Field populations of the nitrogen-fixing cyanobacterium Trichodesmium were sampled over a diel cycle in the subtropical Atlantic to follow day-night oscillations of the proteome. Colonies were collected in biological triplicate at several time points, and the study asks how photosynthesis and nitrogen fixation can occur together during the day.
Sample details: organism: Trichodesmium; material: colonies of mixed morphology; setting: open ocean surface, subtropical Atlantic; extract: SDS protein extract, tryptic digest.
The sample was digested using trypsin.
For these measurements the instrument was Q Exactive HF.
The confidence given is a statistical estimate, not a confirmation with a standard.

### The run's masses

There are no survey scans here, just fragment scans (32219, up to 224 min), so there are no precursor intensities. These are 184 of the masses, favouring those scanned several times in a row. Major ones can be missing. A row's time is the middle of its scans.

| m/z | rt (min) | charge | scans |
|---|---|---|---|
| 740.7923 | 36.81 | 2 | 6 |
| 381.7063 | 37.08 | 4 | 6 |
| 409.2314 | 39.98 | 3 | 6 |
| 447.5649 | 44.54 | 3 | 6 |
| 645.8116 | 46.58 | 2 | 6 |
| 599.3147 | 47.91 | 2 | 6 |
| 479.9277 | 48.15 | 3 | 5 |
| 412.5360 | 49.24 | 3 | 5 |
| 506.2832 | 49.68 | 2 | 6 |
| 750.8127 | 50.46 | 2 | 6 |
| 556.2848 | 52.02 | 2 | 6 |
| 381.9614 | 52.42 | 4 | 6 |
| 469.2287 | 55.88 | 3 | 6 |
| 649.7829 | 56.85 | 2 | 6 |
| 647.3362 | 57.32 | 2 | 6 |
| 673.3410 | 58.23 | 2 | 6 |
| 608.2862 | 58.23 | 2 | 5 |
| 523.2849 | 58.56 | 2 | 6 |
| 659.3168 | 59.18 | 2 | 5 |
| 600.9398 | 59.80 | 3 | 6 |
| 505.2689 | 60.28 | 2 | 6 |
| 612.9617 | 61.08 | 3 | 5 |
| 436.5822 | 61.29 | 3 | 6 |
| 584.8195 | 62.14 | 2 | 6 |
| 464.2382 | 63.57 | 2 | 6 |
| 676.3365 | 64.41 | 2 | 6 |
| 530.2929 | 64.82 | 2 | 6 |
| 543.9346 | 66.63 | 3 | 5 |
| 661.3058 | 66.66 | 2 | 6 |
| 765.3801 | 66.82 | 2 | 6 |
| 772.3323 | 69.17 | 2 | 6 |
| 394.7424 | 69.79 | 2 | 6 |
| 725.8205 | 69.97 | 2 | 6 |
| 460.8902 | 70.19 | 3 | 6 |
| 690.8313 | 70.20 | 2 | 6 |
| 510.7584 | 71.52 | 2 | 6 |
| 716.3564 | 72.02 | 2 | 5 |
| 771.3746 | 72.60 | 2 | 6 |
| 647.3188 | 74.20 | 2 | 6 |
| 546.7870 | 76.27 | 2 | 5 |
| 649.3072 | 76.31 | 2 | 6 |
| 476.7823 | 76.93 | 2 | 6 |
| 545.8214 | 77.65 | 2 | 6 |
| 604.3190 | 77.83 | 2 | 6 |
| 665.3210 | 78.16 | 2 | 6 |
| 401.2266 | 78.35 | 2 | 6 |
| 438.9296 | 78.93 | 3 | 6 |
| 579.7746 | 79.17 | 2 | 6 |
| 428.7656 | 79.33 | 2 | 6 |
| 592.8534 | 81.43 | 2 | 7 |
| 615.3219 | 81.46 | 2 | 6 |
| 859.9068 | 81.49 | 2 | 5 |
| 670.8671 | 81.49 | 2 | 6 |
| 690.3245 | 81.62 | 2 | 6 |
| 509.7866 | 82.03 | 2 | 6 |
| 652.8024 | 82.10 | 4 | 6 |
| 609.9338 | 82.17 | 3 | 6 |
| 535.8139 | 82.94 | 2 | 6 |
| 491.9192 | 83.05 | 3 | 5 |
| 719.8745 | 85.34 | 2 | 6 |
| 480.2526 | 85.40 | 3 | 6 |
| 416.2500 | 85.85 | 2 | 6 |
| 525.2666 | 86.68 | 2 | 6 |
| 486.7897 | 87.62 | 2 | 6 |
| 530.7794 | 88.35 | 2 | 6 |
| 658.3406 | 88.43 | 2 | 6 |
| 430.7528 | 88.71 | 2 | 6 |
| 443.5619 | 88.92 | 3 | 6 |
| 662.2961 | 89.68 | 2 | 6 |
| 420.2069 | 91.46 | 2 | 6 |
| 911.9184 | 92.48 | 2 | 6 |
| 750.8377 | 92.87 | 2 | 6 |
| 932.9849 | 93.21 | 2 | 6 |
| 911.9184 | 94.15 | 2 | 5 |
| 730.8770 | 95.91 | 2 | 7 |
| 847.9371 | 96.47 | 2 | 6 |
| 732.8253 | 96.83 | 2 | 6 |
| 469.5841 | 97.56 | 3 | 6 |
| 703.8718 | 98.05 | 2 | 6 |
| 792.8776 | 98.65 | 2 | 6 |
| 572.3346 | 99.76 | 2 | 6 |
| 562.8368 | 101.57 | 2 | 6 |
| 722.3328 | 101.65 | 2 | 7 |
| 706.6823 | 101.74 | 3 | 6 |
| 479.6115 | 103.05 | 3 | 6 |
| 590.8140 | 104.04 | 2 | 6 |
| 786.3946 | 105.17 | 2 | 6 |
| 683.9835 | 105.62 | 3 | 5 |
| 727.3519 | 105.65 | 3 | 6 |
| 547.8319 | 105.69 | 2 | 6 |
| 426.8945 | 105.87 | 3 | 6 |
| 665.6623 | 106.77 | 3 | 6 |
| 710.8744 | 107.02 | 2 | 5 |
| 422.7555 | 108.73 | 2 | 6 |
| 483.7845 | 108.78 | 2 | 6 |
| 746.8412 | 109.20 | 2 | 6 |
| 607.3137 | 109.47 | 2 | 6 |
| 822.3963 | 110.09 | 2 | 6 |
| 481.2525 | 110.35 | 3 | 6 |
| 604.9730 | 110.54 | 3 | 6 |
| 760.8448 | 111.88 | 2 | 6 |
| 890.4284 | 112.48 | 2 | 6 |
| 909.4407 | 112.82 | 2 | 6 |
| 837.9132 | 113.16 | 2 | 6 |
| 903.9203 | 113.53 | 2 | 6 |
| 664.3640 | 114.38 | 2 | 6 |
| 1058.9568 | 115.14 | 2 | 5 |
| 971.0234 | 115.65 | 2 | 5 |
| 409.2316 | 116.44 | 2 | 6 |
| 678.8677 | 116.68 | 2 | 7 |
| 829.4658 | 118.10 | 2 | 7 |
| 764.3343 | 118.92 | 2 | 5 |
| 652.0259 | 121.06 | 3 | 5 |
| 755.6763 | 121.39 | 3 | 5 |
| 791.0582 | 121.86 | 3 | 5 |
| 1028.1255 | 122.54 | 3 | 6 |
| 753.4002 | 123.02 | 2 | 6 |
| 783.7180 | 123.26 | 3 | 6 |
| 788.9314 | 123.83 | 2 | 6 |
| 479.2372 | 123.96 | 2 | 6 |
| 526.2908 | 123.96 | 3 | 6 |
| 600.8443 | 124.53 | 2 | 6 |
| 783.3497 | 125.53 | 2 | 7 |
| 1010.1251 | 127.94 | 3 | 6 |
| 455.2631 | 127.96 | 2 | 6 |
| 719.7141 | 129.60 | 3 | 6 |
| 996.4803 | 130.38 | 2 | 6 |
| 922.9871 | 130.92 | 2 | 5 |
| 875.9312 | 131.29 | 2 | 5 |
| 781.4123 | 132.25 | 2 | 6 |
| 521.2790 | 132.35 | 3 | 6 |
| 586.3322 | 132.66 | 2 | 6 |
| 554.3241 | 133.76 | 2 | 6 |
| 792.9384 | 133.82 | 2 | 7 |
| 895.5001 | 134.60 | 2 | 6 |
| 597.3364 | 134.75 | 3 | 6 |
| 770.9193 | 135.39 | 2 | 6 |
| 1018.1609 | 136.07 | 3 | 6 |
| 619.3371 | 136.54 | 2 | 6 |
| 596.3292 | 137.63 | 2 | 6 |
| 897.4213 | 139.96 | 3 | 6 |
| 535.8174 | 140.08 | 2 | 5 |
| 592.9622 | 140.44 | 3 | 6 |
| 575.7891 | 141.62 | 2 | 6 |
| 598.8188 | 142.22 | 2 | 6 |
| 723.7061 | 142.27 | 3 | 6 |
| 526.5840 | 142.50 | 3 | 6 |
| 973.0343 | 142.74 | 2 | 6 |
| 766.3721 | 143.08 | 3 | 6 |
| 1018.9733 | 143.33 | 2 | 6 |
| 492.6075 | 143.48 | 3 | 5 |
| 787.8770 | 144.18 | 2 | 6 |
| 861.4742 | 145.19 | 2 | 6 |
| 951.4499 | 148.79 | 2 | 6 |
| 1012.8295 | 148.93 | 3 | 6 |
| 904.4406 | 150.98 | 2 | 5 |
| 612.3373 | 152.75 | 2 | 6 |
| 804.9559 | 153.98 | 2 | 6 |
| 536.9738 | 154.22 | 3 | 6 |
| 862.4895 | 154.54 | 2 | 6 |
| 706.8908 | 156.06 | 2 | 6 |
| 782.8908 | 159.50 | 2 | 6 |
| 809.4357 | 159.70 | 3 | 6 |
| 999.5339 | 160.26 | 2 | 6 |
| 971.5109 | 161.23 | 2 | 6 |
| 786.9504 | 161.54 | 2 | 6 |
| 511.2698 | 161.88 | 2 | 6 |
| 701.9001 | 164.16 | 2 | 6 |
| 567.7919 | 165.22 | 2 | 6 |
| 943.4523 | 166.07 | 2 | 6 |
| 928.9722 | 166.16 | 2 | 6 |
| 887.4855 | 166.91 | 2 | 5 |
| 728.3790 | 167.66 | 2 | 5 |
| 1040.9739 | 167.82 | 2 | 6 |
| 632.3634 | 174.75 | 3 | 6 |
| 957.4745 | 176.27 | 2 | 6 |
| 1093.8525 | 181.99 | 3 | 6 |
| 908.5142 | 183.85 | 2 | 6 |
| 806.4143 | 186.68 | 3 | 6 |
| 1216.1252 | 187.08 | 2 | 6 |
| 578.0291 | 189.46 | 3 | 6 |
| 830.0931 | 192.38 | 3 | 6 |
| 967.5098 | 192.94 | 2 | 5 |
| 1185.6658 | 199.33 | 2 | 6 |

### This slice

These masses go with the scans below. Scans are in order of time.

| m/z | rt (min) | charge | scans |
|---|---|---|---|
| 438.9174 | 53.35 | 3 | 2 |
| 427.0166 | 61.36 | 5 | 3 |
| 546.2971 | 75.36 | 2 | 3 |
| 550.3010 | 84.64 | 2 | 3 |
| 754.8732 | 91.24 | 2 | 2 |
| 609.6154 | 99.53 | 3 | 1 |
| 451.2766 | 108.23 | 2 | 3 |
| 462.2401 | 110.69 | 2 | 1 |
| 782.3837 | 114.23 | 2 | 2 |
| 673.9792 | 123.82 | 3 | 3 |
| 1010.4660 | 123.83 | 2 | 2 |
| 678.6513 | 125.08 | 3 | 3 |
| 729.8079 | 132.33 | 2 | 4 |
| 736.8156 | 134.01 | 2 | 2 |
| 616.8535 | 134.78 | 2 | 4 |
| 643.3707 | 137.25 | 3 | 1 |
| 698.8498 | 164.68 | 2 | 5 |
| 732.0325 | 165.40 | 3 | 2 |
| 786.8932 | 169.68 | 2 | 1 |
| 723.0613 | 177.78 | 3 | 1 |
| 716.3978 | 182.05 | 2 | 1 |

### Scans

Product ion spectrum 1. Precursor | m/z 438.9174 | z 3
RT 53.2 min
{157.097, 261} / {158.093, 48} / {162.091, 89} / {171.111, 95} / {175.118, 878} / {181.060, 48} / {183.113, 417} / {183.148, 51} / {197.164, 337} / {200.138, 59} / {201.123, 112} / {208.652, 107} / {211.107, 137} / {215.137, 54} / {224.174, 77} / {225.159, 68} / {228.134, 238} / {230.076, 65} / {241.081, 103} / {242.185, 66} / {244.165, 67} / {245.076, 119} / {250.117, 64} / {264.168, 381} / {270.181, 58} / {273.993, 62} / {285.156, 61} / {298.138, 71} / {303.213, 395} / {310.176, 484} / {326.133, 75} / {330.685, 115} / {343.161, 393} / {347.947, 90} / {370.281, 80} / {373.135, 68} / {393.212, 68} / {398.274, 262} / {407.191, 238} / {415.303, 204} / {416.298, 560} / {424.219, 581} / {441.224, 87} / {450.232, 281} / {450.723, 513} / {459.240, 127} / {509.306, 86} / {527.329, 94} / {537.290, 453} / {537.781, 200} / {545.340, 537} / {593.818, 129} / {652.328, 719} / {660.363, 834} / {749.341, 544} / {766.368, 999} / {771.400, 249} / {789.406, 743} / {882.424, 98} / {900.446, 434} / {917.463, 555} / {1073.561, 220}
Peak labels: 175.118: y1 +R, 303.213: y2 +K, 416.298: y3 +L, 208.652: y3²⁺, 545.340: y4 +E, 660.363: y5 +D, 330.685: y5²⁺, 789.406: y6 +E, 917.463: y7 +Q, 459.240: y7²⁺, 1073.561: y9 +GV, 537.290: y9²⁺, 593.818: y10²⁺ +L, 242.185: b2 +KL, 398.274: b4 +GV, 450.232: b8²⁺, 158.093: y1-NH3, 200.138: y3-NH3²⁺, 527.329: y4-H2O, 264.168: y4-H2O²⁺, 771.400: y6-H2O, 900.446: y7-NH3, 450.723: y7-NH3²⁺, 224.174: b2-H2O, 225.159: b2-NH3, 509.306: b5-NH3, 882.424: b8-NH3, 441.224: b8-H2O²⁺, 370.281: a4, 157.097: int GV, 171.111: int LG, 228.134: int VQ, 245.076: int ED, 270.181: int LGV, 285.156: int GVQ, 373.135: int QED
Hits:
#1 KLGVQEDELKR - 0.99

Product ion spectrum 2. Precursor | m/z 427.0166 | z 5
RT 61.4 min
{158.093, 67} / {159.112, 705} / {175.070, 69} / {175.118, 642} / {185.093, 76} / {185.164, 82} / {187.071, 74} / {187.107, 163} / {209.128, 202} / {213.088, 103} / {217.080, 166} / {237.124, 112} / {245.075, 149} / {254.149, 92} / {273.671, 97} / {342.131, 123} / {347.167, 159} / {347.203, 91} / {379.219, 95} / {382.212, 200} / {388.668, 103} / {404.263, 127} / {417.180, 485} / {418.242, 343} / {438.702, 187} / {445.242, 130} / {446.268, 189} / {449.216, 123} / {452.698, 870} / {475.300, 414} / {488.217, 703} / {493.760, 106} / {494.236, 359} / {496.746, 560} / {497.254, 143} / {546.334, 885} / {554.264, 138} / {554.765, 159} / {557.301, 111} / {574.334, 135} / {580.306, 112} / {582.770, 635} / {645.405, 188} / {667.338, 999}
Peak labels: 404.263: y3 +TRK, 475.300: y4 +A, 546.334: y5 +A, 273.671: y5²⁺, 645.405: y6 +V, 445.242: y8²⁺ +DE, 493.760: y9²⁺ +P, 187.071: b2 +AD, 388.668: b7²⁺, 417.180: b8²⁺ +G, 452.698: b9²⁺ +A, 488.217: b10²⁺ +A, 342.131: int PDE
Hits:
#1 ADTHDVHGAALGPDEVAATRK - 0.99

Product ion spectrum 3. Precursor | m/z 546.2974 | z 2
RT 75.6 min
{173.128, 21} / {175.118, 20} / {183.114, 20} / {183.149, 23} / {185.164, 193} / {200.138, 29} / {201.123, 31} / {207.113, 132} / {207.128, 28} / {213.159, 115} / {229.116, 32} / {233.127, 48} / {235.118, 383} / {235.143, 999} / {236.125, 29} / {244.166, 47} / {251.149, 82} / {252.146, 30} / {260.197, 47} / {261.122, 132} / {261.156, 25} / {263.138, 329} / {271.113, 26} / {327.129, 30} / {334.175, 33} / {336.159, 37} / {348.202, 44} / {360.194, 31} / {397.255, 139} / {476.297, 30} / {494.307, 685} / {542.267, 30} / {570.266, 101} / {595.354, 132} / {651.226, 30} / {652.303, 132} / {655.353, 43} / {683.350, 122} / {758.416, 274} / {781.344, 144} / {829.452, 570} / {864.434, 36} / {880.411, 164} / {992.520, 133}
Peak labels: 260.197: y2 +LK, 397.255: y3 +H, 494.307: y4 +P, 595.354: y5 +T, 758.416: y6 +Y, 829.452: y7 +A, 992.520: y8 +Y, 263.138: b2 +VY, 334.175: b3 +A, 476.297: y4-H2O, 235.143: a2, 235.118: int PH, 251.149: int HL, 348.202: int PHL
Hits:
#1 VYAYTPHLK - 0.99

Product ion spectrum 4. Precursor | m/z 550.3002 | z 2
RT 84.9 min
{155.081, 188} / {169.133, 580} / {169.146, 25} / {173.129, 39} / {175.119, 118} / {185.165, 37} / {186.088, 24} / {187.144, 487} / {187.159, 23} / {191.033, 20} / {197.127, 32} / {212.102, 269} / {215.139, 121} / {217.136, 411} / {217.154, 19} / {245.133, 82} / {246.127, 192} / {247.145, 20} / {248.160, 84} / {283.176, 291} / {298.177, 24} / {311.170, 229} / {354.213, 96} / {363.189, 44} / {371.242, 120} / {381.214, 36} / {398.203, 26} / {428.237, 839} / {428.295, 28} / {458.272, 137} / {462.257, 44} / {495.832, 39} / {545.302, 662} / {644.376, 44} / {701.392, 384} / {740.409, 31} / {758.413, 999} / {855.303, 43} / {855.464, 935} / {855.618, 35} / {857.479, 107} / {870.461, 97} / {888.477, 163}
Peak labels: 175.119: y1 +R, 371.242: y3 +PV, 458.272: y4 +S, 545.302: y5 +S, 644.376: y6 +V, 701.392: y7 +G, 758.413: y8 +G, 855.464: y9 +P, 428.237: y9²⁺, 245.133: b2 +LM, 354.213: y3-NH3, 740.409: y8-H2O, 217.136: a2, 155.081: int PG, 169.133: int PV-CO, 197.127: int PV, 212.102: int PGG, 311.170: int PGGV, 398.203: int PGGVS
Hits:
#1 LMPGGVSSPVR - 0.99

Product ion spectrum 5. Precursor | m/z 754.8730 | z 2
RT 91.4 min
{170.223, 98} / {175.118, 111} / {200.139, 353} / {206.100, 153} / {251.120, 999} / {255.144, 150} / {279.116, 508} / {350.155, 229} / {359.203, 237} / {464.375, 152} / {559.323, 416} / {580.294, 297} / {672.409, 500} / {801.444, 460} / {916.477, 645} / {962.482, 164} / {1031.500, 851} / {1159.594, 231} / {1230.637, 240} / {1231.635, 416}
Peak labels: 175.118: y1 +R, 359.203: y3 +SP, 559.323: y5 +TV, 672.409: y6 +I, 801.444: y7 +E, 916.477: y8 +N[Deamidated], 1031.500: y9 +D, 1159.594: y10 +K, 580.294: y10²⁺, 1230.637: y11 +A, 279.116: b2 +MF, 350.155: b3 +A, 255.144: y2-NH3, 251.120: a2, 200.139: int AK
Hits:
#1 MFAKDN[Deamidated]EITVSPR - 0.99

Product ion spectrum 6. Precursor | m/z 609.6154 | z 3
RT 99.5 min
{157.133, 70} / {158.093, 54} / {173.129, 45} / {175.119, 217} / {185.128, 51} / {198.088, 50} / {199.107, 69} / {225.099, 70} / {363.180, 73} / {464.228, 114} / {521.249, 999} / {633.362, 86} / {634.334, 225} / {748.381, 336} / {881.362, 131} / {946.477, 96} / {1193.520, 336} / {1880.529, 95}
Peak labels: 175.119: y1 +R, 363.180: y3 +GM, 464.228: y4 +T, 521.249: y5 +G, 634.334: y6 +L, 748.381: y7 +N, 946.477: y9 +PT, 881.362: b7, 158.093: y1-NH3, 199.107: int PT, 225.099: int HS
Hits:
#1 YGYLHSC[Carbamidomethyl]PTNLGTGMR - 0.90

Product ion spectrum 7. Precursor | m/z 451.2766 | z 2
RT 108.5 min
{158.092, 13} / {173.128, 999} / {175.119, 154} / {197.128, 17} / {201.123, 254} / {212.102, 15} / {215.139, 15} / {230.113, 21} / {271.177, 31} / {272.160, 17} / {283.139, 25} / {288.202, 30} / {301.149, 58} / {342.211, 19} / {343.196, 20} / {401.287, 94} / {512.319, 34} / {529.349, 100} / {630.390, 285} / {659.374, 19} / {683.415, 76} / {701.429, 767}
Peak labels: 175.119: y1 +R, 288.202: y2 +I, 401.287: y3 +L, 529.349: y4 +Q, 630.390: y5 +T, 701.429: y6 +A, 201.123: b2 +SL, 272.160: b3 +A, 158.092: y1-NH3, 271.177: y2-NH3, 512.319: y4-NH3, 683.415: y6-H2O, 342.211: y6-H2O²⁺, 173.128: a2, 212.102: int TQ-H2O, 230.113: int TQ, 283.139: int ATQ-H2O, 301.149: int ATQ, 343.196: int TQL
Hits:
#1 SLATQLIR - 0.99

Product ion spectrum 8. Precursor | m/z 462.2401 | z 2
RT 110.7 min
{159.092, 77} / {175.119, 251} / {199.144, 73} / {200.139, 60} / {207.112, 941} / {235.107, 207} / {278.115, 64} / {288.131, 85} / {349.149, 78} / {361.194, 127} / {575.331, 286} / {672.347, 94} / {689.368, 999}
Peak labels: 175.119: y1 +R, 361.194: y2 +W, 575.331: y4 +IT, 689.368: y5 +N, 235.107: b2 +AY, 349.149: b3 +N, 672.347: y5-NH3, 207.112: a2, 278.115: int YN, 159.092: imm(W)
Hits:
#1 AYNITWR - 0.95

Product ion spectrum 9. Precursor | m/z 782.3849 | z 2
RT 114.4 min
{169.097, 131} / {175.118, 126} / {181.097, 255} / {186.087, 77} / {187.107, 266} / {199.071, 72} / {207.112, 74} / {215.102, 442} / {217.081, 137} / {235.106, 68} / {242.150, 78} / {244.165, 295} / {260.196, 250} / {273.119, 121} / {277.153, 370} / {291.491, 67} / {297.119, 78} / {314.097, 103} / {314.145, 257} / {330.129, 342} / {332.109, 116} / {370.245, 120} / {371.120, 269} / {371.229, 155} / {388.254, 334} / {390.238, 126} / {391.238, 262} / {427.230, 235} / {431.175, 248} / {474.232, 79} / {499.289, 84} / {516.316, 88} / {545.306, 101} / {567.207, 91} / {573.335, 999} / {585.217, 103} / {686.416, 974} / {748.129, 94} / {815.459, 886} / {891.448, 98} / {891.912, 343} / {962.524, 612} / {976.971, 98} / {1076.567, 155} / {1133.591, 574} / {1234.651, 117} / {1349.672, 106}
Peak labels: 260.196: y2 +IK, 388.254: y3 +Q, 516.316: y4 +Q, 573.335: y5 +G, 686.416: y6 +L, 815.459: y7 +E, 962.524: y8 +F, 1076.567: y9 +N, 1133.591: y10 +G, 1234.651: y11 +T, 1349.672: y12 +N[Deamidated], 215.102: b2 +VD, 330.129: b3 +N[Deamidated], 431.175: b4 +T, 370.245: y3-H2O, 371.229: y3-NH3, 499.289: y4-NH3, 585.217: b6-NH3, 187.107: a2, 186.087: int GQ, 199.071: int N[Deamidated]T-H2O, 217.081: int N[Deamidated]T, 242.150: int QI, 273.119: int TGN, 314.097: int DN[Deamidated]T-H2O, 314.145: int GQQ, 332.109: int DN[Deamidated]T, 427.230: int LGQQ
Hits:
#1 VDN[Deamidated]TGNFELGQQIK - 0.99

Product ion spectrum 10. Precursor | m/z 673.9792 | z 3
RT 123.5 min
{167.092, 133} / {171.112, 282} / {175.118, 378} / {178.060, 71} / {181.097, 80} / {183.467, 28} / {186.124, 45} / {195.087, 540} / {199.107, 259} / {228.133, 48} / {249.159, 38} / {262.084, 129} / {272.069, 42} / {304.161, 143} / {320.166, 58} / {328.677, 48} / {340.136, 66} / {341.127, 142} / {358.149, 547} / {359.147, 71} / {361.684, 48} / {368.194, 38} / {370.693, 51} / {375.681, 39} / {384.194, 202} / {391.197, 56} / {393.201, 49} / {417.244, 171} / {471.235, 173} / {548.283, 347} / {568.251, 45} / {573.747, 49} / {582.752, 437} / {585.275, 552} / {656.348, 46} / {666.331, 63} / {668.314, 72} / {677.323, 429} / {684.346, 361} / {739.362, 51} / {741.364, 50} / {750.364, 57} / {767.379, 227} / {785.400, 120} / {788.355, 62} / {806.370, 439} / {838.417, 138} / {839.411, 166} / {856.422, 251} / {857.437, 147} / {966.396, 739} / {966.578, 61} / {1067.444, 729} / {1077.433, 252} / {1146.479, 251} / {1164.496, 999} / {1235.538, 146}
Peak labels: 175.118: y1 +R, 304.161: y2 +E, 417.244: y3 +L, 548.283: y4 +M, 677.323: y5 +E, 806.370: y6 +E, 966.396: y7 +C[Carbamidomethyl], 1067.444: y8 +T, 1164.496: y9 +P, 582.752: y9²⁺, 1235.538: y10 +A, 195.087: b2 +GH, 358.149: b3 +Y, 471.235: b4 +L, 585.275: b5 +N, 684.346: b6 +V, 785.400: b7 +T, 393.201: b7²⁺, 856.422: b8 +A, 788.355: y6-H2O, 1146.479: y9-H2O, 573.747: y9-H2O²⁺, 340.136: b3-H2O, 568.251: b5-NH3, 666.331: b6-H2O, 767.379: b7-H2O, 384.194: b7-H2O²⁺, 838.417: b8-H2O, 839.411: b8-NH3, 167.092: a2, 656.348: a6, 171.112: int PT-CO, 181.097: int PT-H2O, 199.107: int PT, 228.133: int LN, 262.084: int TC[Carbamidomethyl], 391.197: int YLN
Hits:
#1 GHYLNVTAPTC[Carbamidomethyl]EEMLER - 0.99

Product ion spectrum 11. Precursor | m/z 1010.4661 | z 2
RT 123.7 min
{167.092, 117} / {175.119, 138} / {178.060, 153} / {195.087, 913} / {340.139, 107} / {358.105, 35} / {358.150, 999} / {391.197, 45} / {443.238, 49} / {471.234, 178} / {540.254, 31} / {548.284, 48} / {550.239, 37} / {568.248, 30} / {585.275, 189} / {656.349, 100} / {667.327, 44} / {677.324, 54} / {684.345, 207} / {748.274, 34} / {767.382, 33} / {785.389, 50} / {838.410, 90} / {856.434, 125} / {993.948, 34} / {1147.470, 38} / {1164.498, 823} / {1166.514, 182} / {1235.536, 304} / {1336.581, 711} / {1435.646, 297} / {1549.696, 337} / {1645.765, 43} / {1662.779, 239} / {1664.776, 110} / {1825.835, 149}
The same neutral mass as scan 10, in a different charge state and at about the same time. Shared peaks include scan 10's b6, b7, b8, y1, y4, y5, y9 and y10.
Peak labels: 175.119: y1 +R, 548.284: y4 +MLE, 677.324: y5 +E, 1164.498: y9, 1235.536: y10 +A, 1336.581: y11 +T, 1435.646: y12 +V, 1549.696: y13 +N, 1662.779: y14 +L, 1825.835: y15 +Y, 195.087: b2 +GH, 358.150: b3 +Y, 471.234: b4 +L, 585.275: b5 +N, 684.345: b6 +V, 785.389: b7 +T, 856.434: b8 +A, 1147.470: y9-NH3, 1645.765: y14-NH3, 340.139: b3-H2O, 568.248: b5-NH3, 767.382: b7-H2O, 838.410: b8-H2O, 167.092: a2, 443.238: a4, 656.349: a6, 391.197: int YLN
Hits:
#1 GHYLNVTAPTC[Carbamidomethyl]EEMLER - 0.99

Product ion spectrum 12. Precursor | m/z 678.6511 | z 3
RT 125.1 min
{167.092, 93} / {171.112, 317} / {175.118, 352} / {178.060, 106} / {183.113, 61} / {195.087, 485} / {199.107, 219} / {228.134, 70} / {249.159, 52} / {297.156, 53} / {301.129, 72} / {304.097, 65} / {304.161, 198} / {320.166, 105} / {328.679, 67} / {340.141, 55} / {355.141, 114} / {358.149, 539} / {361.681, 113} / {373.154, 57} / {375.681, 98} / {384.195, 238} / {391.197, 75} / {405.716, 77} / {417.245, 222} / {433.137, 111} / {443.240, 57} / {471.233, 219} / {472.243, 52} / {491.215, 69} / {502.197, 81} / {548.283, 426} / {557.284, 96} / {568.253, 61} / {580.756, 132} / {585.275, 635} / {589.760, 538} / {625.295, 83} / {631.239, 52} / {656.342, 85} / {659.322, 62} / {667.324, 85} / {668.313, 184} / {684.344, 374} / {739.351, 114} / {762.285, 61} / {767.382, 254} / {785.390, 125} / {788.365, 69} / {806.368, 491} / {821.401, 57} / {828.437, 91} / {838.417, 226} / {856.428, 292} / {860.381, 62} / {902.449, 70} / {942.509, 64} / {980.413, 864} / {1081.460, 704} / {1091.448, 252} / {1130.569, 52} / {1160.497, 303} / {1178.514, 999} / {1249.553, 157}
Compared with scan 11, the neutral mass is about 14.01 Da heavier. Recurring here: that scan's b3, b4, b5, b6, b7, b8, y1 and y4. Moved by the same mass: that scan's y9 to 1178.514, y10 to 1249.553.
Peak labels: 175.118: y1 +R, 304.161: y2 +E, 417.245: y3 +L, 548.283: y4 +M, 806.368: y6 +EE, 980.413: y7 +C[Propionamide], 1081.460: y8 +T, 1178.514: y9 +P, 589.760: y9²⁺, 1249.553: y10 +A, 195.087: b2 +GH, 358.149: b3 +Y, 471.233: b4 +L, 585.275: b5 +N, 684.344: b6 +V, 785.390: b7 +T, 856.428: b8 +A, 659.322: y5-H2O, 788.365: y6-H2O, 1160.497: y9-H2O, 580.756: y9-H2O²⁺, 340.141: b3-H2O, 568.253: b5-NH3, 667.324: b6-NH3, 767.382: b7-H2O, 384.195: b7-H2O²⁺, 838.417: b8-H2O, 167.092: a2, 443.240: a4, 557.284: a5, 828.437: a8, 171.112: int PT-CO, 199.107: int PT, 228.134: int LN, 301.129: int HY, 304.097: int C[Propionamide]E, 355.141: int PTC[Propionamide]-H2O, 373.154: int PTC[Propionamide], 391.197: int YLN, 433.137: int C[Propionamide]EE, 502.197: int PTC[Propionamide]E, 631.239: int PTC[Propionamide]EE
Hits:
#1 GHYLNVTAPTC[Propionamide]EEMLER - 0.90

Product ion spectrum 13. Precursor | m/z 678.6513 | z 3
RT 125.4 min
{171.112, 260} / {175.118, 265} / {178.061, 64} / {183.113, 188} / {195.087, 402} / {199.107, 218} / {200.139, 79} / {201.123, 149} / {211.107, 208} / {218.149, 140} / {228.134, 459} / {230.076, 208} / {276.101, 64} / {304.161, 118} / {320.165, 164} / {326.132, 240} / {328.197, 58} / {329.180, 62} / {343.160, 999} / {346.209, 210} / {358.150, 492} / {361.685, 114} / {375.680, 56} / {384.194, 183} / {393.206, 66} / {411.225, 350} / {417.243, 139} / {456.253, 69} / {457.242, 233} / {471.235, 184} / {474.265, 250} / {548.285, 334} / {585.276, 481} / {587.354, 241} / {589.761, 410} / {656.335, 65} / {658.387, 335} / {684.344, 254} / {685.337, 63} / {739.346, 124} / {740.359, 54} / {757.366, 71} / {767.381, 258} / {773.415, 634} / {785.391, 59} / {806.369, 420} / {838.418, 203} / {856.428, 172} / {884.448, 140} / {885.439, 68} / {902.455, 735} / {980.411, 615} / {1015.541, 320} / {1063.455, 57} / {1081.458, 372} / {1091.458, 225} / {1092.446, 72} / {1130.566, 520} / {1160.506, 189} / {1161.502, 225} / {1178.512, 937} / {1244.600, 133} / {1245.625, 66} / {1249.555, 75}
The same precursor as scan 12 and at about the same time. Shared peaks include that scan's y3, y4, y6, y7, y8, y9, y9²⁺ and y10.
Peak labels: 175.118: y1 +R, 304.161: y2 +E, 417.243: y3 +L, 548.285: y4 +M, 806.369: y6 +EE, 980.411: y7 +C[Propionamide], 1081.458: y8 +T, 1178.512: y9 +P, 589.761: y9²⁺, 1249.555: y10 +A, 195.087: b2 +GH, 358.150: b3 +Y, 471.235: b4 +L, 585.276: b5 +N, 684.344: b6 +V, 785.391: b7 +T, 856.428: b8 +A, 1063.455: y8-H2O, 1160.506: y9-H2O, 767.381: b7-H2O, 384.194: b7-H2O²⁺, 838.418: b8-H2O, 171.112: int PT-CO, 183.113: int VT-H2O, 199.107: int PT, 200.139: int LN-CO, 201.123: int VT, 228.134: int LN, 276.101: int TC[Propionamide], 1161.502: y9-H2O 13C
Hits:
#1 GHYLNVTAPTC[Propionamide]EEMLER - 0.90

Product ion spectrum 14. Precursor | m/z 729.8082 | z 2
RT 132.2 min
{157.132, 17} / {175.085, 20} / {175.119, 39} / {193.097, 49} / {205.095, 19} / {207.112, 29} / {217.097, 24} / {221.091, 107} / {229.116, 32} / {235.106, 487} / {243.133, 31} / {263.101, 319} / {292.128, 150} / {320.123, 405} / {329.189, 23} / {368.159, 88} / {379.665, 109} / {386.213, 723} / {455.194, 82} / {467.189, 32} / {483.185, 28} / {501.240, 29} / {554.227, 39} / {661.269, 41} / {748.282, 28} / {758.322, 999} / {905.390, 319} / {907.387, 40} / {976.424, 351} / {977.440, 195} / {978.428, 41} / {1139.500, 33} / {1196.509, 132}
Peak labels: 175.119: y1 +R, 329.189: y3 +PG, 386.213: y4 +G, 501.240: y5 +D, 661.269: y6 +C[Carbamidomethyl], 758.322: y7 +P, 379.665: y7²⁺, 905.390: y8 +F, 976.424: y9 +A, 1196.509: y11 +GY, 263.101: b2 +DF, 320.123: b3 +G, 483.185: b4 +Y, 554.227: b5 +A, 235.106: a2, 292.128: a3, 193.097: int GY-CO, 205.095: int FG, 221.091: int GY, 368.159: int FGY
Hits:
#1 DFGYAFPC[Carbamidomethyl]DGPGR - 0.99

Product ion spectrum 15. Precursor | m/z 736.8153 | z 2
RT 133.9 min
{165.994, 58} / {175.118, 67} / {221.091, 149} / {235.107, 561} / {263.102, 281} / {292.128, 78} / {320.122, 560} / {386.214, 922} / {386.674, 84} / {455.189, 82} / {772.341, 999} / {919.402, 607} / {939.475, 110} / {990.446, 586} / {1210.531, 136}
Peak labels: -
Hits: no peptide assigned

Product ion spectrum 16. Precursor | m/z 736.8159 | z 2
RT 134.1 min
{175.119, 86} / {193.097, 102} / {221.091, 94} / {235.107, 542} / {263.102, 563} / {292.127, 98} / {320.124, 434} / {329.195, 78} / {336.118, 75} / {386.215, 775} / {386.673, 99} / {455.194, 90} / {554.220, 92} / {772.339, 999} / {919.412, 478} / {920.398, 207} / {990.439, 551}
Peak labels: -
Hits: unidentified

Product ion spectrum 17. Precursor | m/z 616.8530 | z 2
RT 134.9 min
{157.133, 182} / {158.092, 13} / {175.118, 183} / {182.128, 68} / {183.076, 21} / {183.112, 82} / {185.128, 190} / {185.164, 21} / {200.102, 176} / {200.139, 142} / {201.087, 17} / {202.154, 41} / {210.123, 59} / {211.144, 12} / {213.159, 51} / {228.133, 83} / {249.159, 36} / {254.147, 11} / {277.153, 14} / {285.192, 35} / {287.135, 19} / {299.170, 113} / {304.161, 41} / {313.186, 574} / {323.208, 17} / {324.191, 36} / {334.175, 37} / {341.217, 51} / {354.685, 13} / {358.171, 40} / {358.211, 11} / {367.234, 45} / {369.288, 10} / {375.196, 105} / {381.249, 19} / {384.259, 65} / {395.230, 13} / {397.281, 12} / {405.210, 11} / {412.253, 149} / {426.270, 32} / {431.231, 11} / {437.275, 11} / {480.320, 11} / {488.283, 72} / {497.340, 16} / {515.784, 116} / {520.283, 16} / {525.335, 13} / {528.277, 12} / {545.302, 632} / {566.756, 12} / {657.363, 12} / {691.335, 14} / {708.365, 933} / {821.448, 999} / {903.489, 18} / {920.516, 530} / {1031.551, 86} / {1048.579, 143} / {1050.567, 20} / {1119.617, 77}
Peak labels: 175.118: y1 +R, 304.161: y2 +E, 375.196: y3 +A, 488.283: y4 +L, 545.302: y5 +G, 708.365: y6 +Y, 354.685: y6²⁺, 821.448: y7 +L, 920.516: y8 +V, 1048.579: y9 +Q, 1119.617: y10 +A, 185.128: b2 +LA, 313.186: b3 +Q, 412.253: b4 +V, 525.335: b5 +L, 158.092: y1-NH3, 287.135: y2-NH3, 358.171: y3-NH3, 528.277: y5-NH3, 691.335: y6-NH3, 903.489: y8-NH3, 1031.551: y9-NH3, 515.784: y9-H2O²⁺, 395.230: b4-NH3, 157.133: a2, 285.192: a3, 384.259: a4, 497.340: a5, 183.076: int AE-H2O, 185.164: int VL-CO, 200.102: int AQ, 200.139: int QV-CO, 201.087: int AE, 213.159: int VL, 228.133: int QV, 249.159: int LY-CO, 277.153: int LY, 299.170: int AQV, 334.175: int LYG, 341.217: int QVL, 405.210: int YGLA
Hits:
#1 LAQVLYGLAER - 0.99

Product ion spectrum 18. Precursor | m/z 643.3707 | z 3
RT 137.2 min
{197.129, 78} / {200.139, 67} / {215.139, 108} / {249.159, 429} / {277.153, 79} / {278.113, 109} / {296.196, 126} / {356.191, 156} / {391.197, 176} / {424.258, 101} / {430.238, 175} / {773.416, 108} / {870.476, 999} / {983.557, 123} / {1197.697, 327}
Peak labels: 430.238: y4, 773.416: y7 +TNK, 870.476: y8 +P, 983.557: y9 +I, 1197.697: y11 +TI, 277.153: b2 +IY, 391.197: b3 +N, 249.159: a2, 197.129: int TI-H2O, 215.139: int TI, 278.113: int YN, 356.191: int NLQ
Hits:
#1 IYNLQVTIIPTNKPTGR - 0.90

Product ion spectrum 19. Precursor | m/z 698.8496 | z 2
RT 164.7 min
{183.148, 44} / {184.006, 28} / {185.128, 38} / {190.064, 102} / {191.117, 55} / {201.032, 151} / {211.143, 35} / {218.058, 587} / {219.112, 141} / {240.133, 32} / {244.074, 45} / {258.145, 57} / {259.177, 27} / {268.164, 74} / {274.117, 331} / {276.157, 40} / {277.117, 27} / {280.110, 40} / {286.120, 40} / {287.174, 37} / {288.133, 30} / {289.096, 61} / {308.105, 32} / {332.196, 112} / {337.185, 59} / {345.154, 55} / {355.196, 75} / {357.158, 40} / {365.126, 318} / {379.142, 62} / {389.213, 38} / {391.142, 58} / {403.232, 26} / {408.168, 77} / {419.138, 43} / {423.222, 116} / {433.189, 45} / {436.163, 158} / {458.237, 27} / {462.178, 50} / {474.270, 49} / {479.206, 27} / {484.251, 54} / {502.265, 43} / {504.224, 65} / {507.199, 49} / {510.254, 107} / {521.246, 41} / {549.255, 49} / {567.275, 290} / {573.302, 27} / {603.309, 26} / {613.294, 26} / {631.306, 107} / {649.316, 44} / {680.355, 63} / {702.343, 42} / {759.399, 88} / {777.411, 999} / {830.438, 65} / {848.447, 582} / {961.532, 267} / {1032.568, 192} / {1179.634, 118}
Peak labels: -
Hits: unassigned

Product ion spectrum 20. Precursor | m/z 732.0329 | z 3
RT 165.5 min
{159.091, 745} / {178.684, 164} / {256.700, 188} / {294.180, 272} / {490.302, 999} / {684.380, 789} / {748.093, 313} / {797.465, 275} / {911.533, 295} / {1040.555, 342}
Peak labels: 294.180: y2 +FK, 490.302: y4 +PV, 684.380: y6 +GH, 797.465: y7 +L, 1040.555: y9 +GW, 159.091: imm(W)
Hits:
#1 VGPMNNGDGLAQGWLGHPVFK - 0.90

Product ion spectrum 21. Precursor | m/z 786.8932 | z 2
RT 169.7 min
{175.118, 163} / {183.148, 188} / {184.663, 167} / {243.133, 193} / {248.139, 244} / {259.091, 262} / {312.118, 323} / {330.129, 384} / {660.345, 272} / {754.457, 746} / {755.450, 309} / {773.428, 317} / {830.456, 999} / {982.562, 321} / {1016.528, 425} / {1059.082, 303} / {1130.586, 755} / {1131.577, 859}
Peak labels: 175.118: y1 +R, 660.345: y6, 773.428: y7 +L, 830.456: y8 +G, 1016.528: y9 +W, 1130.586: y10 +N, 259.091: b2 +EE, 330.129: b3 +A, 312.118: b3-H2O
Hits:
#1 EEAINWGLSGPMLR - 0.99

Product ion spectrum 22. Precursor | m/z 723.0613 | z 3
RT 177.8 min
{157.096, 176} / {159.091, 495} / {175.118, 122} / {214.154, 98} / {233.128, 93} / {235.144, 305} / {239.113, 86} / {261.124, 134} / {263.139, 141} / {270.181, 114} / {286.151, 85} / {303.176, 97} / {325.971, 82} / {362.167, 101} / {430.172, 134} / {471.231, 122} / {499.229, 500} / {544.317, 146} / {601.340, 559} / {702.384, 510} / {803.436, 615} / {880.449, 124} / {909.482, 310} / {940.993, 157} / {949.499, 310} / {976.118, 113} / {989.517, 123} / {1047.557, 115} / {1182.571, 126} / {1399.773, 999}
Peak labels: 175.118: y1 +R, 303.176: y2 +Q, 544.317: y4 +LQ, 601.340: y5 +G, 702.384: y6 +T, 803.436: y7 +T, 989.517: y8 +W, 1399.773: y12, 949.499: y16²⁺, 157.096: b2 +GV, 270.181: b3 +I, 286.151: y2-NH3, 940.993: y16-NH3²⁺, 1047.557: b10-H2O, 233.128: int PY-CO, 239.113: int TH, 261.124: int PY, 362.167: int PYT, 499.229: int PYTH, 159.091: imm(W)
Hits:
#1 GVIPYTHPLSLWTTGLQQR - 0.99

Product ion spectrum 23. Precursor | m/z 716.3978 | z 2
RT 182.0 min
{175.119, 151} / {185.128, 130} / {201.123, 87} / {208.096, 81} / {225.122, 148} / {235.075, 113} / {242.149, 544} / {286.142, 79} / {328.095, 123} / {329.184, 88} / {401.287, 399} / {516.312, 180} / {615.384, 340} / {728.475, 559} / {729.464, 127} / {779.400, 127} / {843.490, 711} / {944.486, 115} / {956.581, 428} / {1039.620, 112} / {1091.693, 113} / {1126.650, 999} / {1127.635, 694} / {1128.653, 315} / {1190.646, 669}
Peak labels: 175.119: y1 +R, 401.287: y3 +LI, 516.312: y4 +D, 615.384: y5 +V, 728.475: y6 +I, 843.490: y7 +D, 956.581: y8 +L, 1190.646: y10 +SM[Oxidation], 242.149: b2 +IQ, 329.184: b3 +S, 1039.620: y9-CH4SO, 1126.650: y10-CH4SO, 225.122: b2-NH3, 235.075: int SM[Oxidation]
Hits:
#1 IQSM[Oxidation]LDIVDLIR - 0.99

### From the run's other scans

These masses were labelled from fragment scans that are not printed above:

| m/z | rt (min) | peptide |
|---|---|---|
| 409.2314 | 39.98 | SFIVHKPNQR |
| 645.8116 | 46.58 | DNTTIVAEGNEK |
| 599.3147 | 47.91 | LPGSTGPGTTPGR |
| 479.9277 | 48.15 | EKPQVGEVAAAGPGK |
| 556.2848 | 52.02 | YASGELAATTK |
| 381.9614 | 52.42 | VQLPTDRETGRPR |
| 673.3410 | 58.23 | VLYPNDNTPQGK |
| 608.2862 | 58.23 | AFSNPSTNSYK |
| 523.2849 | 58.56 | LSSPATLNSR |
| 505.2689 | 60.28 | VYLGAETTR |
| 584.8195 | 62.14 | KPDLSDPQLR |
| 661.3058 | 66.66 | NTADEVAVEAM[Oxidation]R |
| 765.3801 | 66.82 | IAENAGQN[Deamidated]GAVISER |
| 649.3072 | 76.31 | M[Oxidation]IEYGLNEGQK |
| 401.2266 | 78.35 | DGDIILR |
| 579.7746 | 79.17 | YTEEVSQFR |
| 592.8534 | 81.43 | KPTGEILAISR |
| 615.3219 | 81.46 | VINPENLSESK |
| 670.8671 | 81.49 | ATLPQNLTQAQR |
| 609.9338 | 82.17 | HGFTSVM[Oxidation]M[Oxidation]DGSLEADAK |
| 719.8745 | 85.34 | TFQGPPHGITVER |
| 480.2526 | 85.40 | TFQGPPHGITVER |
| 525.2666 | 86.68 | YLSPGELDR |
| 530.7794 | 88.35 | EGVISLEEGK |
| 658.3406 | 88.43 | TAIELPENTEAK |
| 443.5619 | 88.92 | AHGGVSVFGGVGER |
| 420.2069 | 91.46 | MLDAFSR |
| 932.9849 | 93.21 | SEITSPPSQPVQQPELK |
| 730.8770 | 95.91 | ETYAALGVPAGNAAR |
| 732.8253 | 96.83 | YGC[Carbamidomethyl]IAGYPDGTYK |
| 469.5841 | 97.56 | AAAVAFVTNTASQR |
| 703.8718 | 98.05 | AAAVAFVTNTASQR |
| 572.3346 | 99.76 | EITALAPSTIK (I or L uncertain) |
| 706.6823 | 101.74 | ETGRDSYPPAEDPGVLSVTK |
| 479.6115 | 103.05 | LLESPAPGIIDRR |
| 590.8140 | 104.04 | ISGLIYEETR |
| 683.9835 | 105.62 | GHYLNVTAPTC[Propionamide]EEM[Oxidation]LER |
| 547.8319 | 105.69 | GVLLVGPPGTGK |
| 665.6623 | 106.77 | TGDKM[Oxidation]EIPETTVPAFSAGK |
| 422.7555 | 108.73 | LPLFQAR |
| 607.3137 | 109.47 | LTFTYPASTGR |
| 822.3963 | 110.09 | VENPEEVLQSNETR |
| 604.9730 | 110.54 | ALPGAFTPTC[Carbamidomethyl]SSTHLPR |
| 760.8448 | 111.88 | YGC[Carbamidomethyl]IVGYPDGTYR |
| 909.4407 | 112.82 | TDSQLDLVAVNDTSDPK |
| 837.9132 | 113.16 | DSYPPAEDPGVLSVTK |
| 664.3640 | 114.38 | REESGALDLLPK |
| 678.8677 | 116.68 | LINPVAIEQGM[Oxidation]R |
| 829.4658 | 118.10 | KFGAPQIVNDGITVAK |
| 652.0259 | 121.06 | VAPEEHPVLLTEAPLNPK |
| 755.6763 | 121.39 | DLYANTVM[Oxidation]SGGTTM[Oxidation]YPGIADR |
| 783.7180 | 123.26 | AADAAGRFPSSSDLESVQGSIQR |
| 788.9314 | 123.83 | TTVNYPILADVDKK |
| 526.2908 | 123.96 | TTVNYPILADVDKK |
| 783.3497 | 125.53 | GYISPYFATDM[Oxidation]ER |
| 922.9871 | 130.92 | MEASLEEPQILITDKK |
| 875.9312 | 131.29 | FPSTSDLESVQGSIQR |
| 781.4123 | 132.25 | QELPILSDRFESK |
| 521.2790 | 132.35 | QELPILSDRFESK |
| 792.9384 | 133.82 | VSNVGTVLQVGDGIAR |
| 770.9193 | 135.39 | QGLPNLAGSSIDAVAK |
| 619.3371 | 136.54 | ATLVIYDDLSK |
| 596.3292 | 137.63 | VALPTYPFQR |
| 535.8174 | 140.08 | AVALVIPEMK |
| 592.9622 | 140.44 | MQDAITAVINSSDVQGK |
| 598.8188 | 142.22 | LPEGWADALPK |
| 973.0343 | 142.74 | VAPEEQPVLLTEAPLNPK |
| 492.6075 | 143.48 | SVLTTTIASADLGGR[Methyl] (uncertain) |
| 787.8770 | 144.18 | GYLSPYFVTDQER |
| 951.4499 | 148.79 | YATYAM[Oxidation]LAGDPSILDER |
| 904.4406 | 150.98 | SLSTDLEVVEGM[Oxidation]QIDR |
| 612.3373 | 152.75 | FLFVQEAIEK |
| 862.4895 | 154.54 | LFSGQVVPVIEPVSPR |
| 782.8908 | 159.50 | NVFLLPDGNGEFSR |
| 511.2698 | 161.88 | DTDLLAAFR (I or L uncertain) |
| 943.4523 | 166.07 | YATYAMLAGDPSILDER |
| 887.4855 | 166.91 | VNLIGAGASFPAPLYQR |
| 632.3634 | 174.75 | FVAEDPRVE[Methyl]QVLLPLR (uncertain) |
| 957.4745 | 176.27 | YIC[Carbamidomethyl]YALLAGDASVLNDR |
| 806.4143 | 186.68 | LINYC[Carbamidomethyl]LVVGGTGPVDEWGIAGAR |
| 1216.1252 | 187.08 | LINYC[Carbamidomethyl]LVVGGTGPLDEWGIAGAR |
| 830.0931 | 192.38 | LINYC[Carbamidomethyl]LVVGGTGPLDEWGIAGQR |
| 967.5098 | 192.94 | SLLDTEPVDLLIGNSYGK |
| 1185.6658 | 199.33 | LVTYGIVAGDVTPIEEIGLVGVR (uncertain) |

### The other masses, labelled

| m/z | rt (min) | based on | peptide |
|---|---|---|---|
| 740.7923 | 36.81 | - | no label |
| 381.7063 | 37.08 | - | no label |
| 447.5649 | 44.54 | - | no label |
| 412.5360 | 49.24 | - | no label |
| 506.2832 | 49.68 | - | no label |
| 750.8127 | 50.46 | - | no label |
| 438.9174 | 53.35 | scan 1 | KLGVQEDELKR |
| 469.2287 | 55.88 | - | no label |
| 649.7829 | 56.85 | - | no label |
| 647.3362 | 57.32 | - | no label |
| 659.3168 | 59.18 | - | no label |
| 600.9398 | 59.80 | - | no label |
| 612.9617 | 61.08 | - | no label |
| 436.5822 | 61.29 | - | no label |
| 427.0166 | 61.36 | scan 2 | ADTHDVHGAALGPDEVAATRK |
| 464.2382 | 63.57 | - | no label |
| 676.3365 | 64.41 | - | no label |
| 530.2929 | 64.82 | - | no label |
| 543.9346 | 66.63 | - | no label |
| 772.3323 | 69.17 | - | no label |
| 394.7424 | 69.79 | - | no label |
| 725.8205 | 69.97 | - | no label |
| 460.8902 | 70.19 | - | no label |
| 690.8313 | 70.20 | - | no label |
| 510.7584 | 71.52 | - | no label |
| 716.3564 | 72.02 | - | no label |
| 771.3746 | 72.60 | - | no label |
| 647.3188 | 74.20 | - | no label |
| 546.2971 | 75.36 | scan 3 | VYAYTPHLK |
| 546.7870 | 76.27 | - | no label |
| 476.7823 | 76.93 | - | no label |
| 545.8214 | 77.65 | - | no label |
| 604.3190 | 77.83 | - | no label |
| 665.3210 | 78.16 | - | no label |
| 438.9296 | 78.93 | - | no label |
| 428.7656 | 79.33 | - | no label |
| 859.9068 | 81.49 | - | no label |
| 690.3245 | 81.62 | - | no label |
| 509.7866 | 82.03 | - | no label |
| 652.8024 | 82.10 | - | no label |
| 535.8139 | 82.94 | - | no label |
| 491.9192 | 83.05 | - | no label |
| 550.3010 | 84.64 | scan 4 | LMPGGVSSPVR |
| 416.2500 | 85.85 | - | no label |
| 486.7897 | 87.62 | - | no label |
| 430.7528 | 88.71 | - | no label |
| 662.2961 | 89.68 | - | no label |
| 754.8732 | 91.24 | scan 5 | MFAKDN[Deamidated]EITVSPR |
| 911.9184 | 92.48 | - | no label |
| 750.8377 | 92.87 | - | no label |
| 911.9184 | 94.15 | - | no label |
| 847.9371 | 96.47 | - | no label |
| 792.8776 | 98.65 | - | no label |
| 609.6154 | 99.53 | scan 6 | YGYLHSC[Carbamidomethyl]PTNLGTGMR |
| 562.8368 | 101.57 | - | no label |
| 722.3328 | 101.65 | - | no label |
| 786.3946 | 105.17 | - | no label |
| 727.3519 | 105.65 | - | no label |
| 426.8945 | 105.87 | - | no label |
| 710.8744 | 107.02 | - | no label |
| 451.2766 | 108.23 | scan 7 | SLATQLIR |
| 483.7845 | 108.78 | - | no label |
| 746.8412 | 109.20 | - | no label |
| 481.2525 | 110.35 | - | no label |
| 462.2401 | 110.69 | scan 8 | AYNITWR |
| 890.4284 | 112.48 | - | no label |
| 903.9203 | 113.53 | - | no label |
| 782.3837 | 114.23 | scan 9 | VDN[Deamidated]TGNFELGQQIK |
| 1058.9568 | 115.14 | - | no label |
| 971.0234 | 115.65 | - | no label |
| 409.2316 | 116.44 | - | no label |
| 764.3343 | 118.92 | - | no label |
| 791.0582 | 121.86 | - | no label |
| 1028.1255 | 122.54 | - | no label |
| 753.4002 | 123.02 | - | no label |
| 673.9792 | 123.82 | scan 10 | GHYLNVTAPTC[Carbamidomethyl]EEMLER |
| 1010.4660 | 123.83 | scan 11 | GHYLNVTAPTC[Carbamidomethyl]EEMLER |
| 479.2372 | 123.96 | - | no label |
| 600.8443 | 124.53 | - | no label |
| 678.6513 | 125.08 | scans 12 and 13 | GHYLNVTAPTC[Propionamide]EEMLER |
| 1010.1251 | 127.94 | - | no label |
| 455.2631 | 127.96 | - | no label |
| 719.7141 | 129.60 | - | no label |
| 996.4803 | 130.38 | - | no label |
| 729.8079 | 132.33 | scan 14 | DFGYAFPC[Carbamidomethyl]DGPGR |
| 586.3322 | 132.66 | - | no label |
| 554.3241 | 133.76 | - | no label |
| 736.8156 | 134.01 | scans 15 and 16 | no label |
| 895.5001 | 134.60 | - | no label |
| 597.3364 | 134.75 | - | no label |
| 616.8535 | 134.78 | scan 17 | LAQVLYGLAER |
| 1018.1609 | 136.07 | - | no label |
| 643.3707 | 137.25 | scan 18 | IYNLQVTIIPTNKPTGR |
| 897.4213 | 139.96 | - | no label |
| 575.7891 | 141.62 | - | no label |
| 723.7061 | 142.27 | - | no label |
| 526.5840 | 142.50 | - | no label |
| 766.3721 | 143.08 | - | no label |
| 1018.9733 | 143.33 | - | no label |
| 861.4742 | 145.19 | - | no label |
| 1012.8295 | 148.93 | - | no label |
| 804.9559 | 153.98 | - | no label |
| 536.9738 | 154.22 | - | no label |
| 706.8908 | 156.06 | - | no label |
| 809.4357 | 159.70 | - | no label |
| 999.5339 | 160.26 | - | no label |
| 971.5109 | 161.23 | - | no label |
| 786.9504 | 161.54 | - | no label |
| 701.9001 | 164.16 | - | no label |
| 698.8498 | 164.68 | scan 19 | no label |
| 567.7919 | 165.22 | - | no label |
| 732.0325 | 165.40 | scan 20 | VGPMNNGDGLAQGWLGHPVFK |
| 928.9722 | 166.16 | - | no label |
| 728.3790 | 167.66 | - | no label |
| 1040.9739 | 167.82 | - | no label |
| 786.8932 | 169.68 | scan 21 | EEAINWGLSGPMLR |
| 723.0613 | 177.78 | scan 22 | GVIPYTHPLSLWTTGLQQR |
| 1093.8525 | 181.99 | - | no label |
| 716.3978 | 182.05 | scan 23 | IQSM[Oxidation]LDIVDLIR |
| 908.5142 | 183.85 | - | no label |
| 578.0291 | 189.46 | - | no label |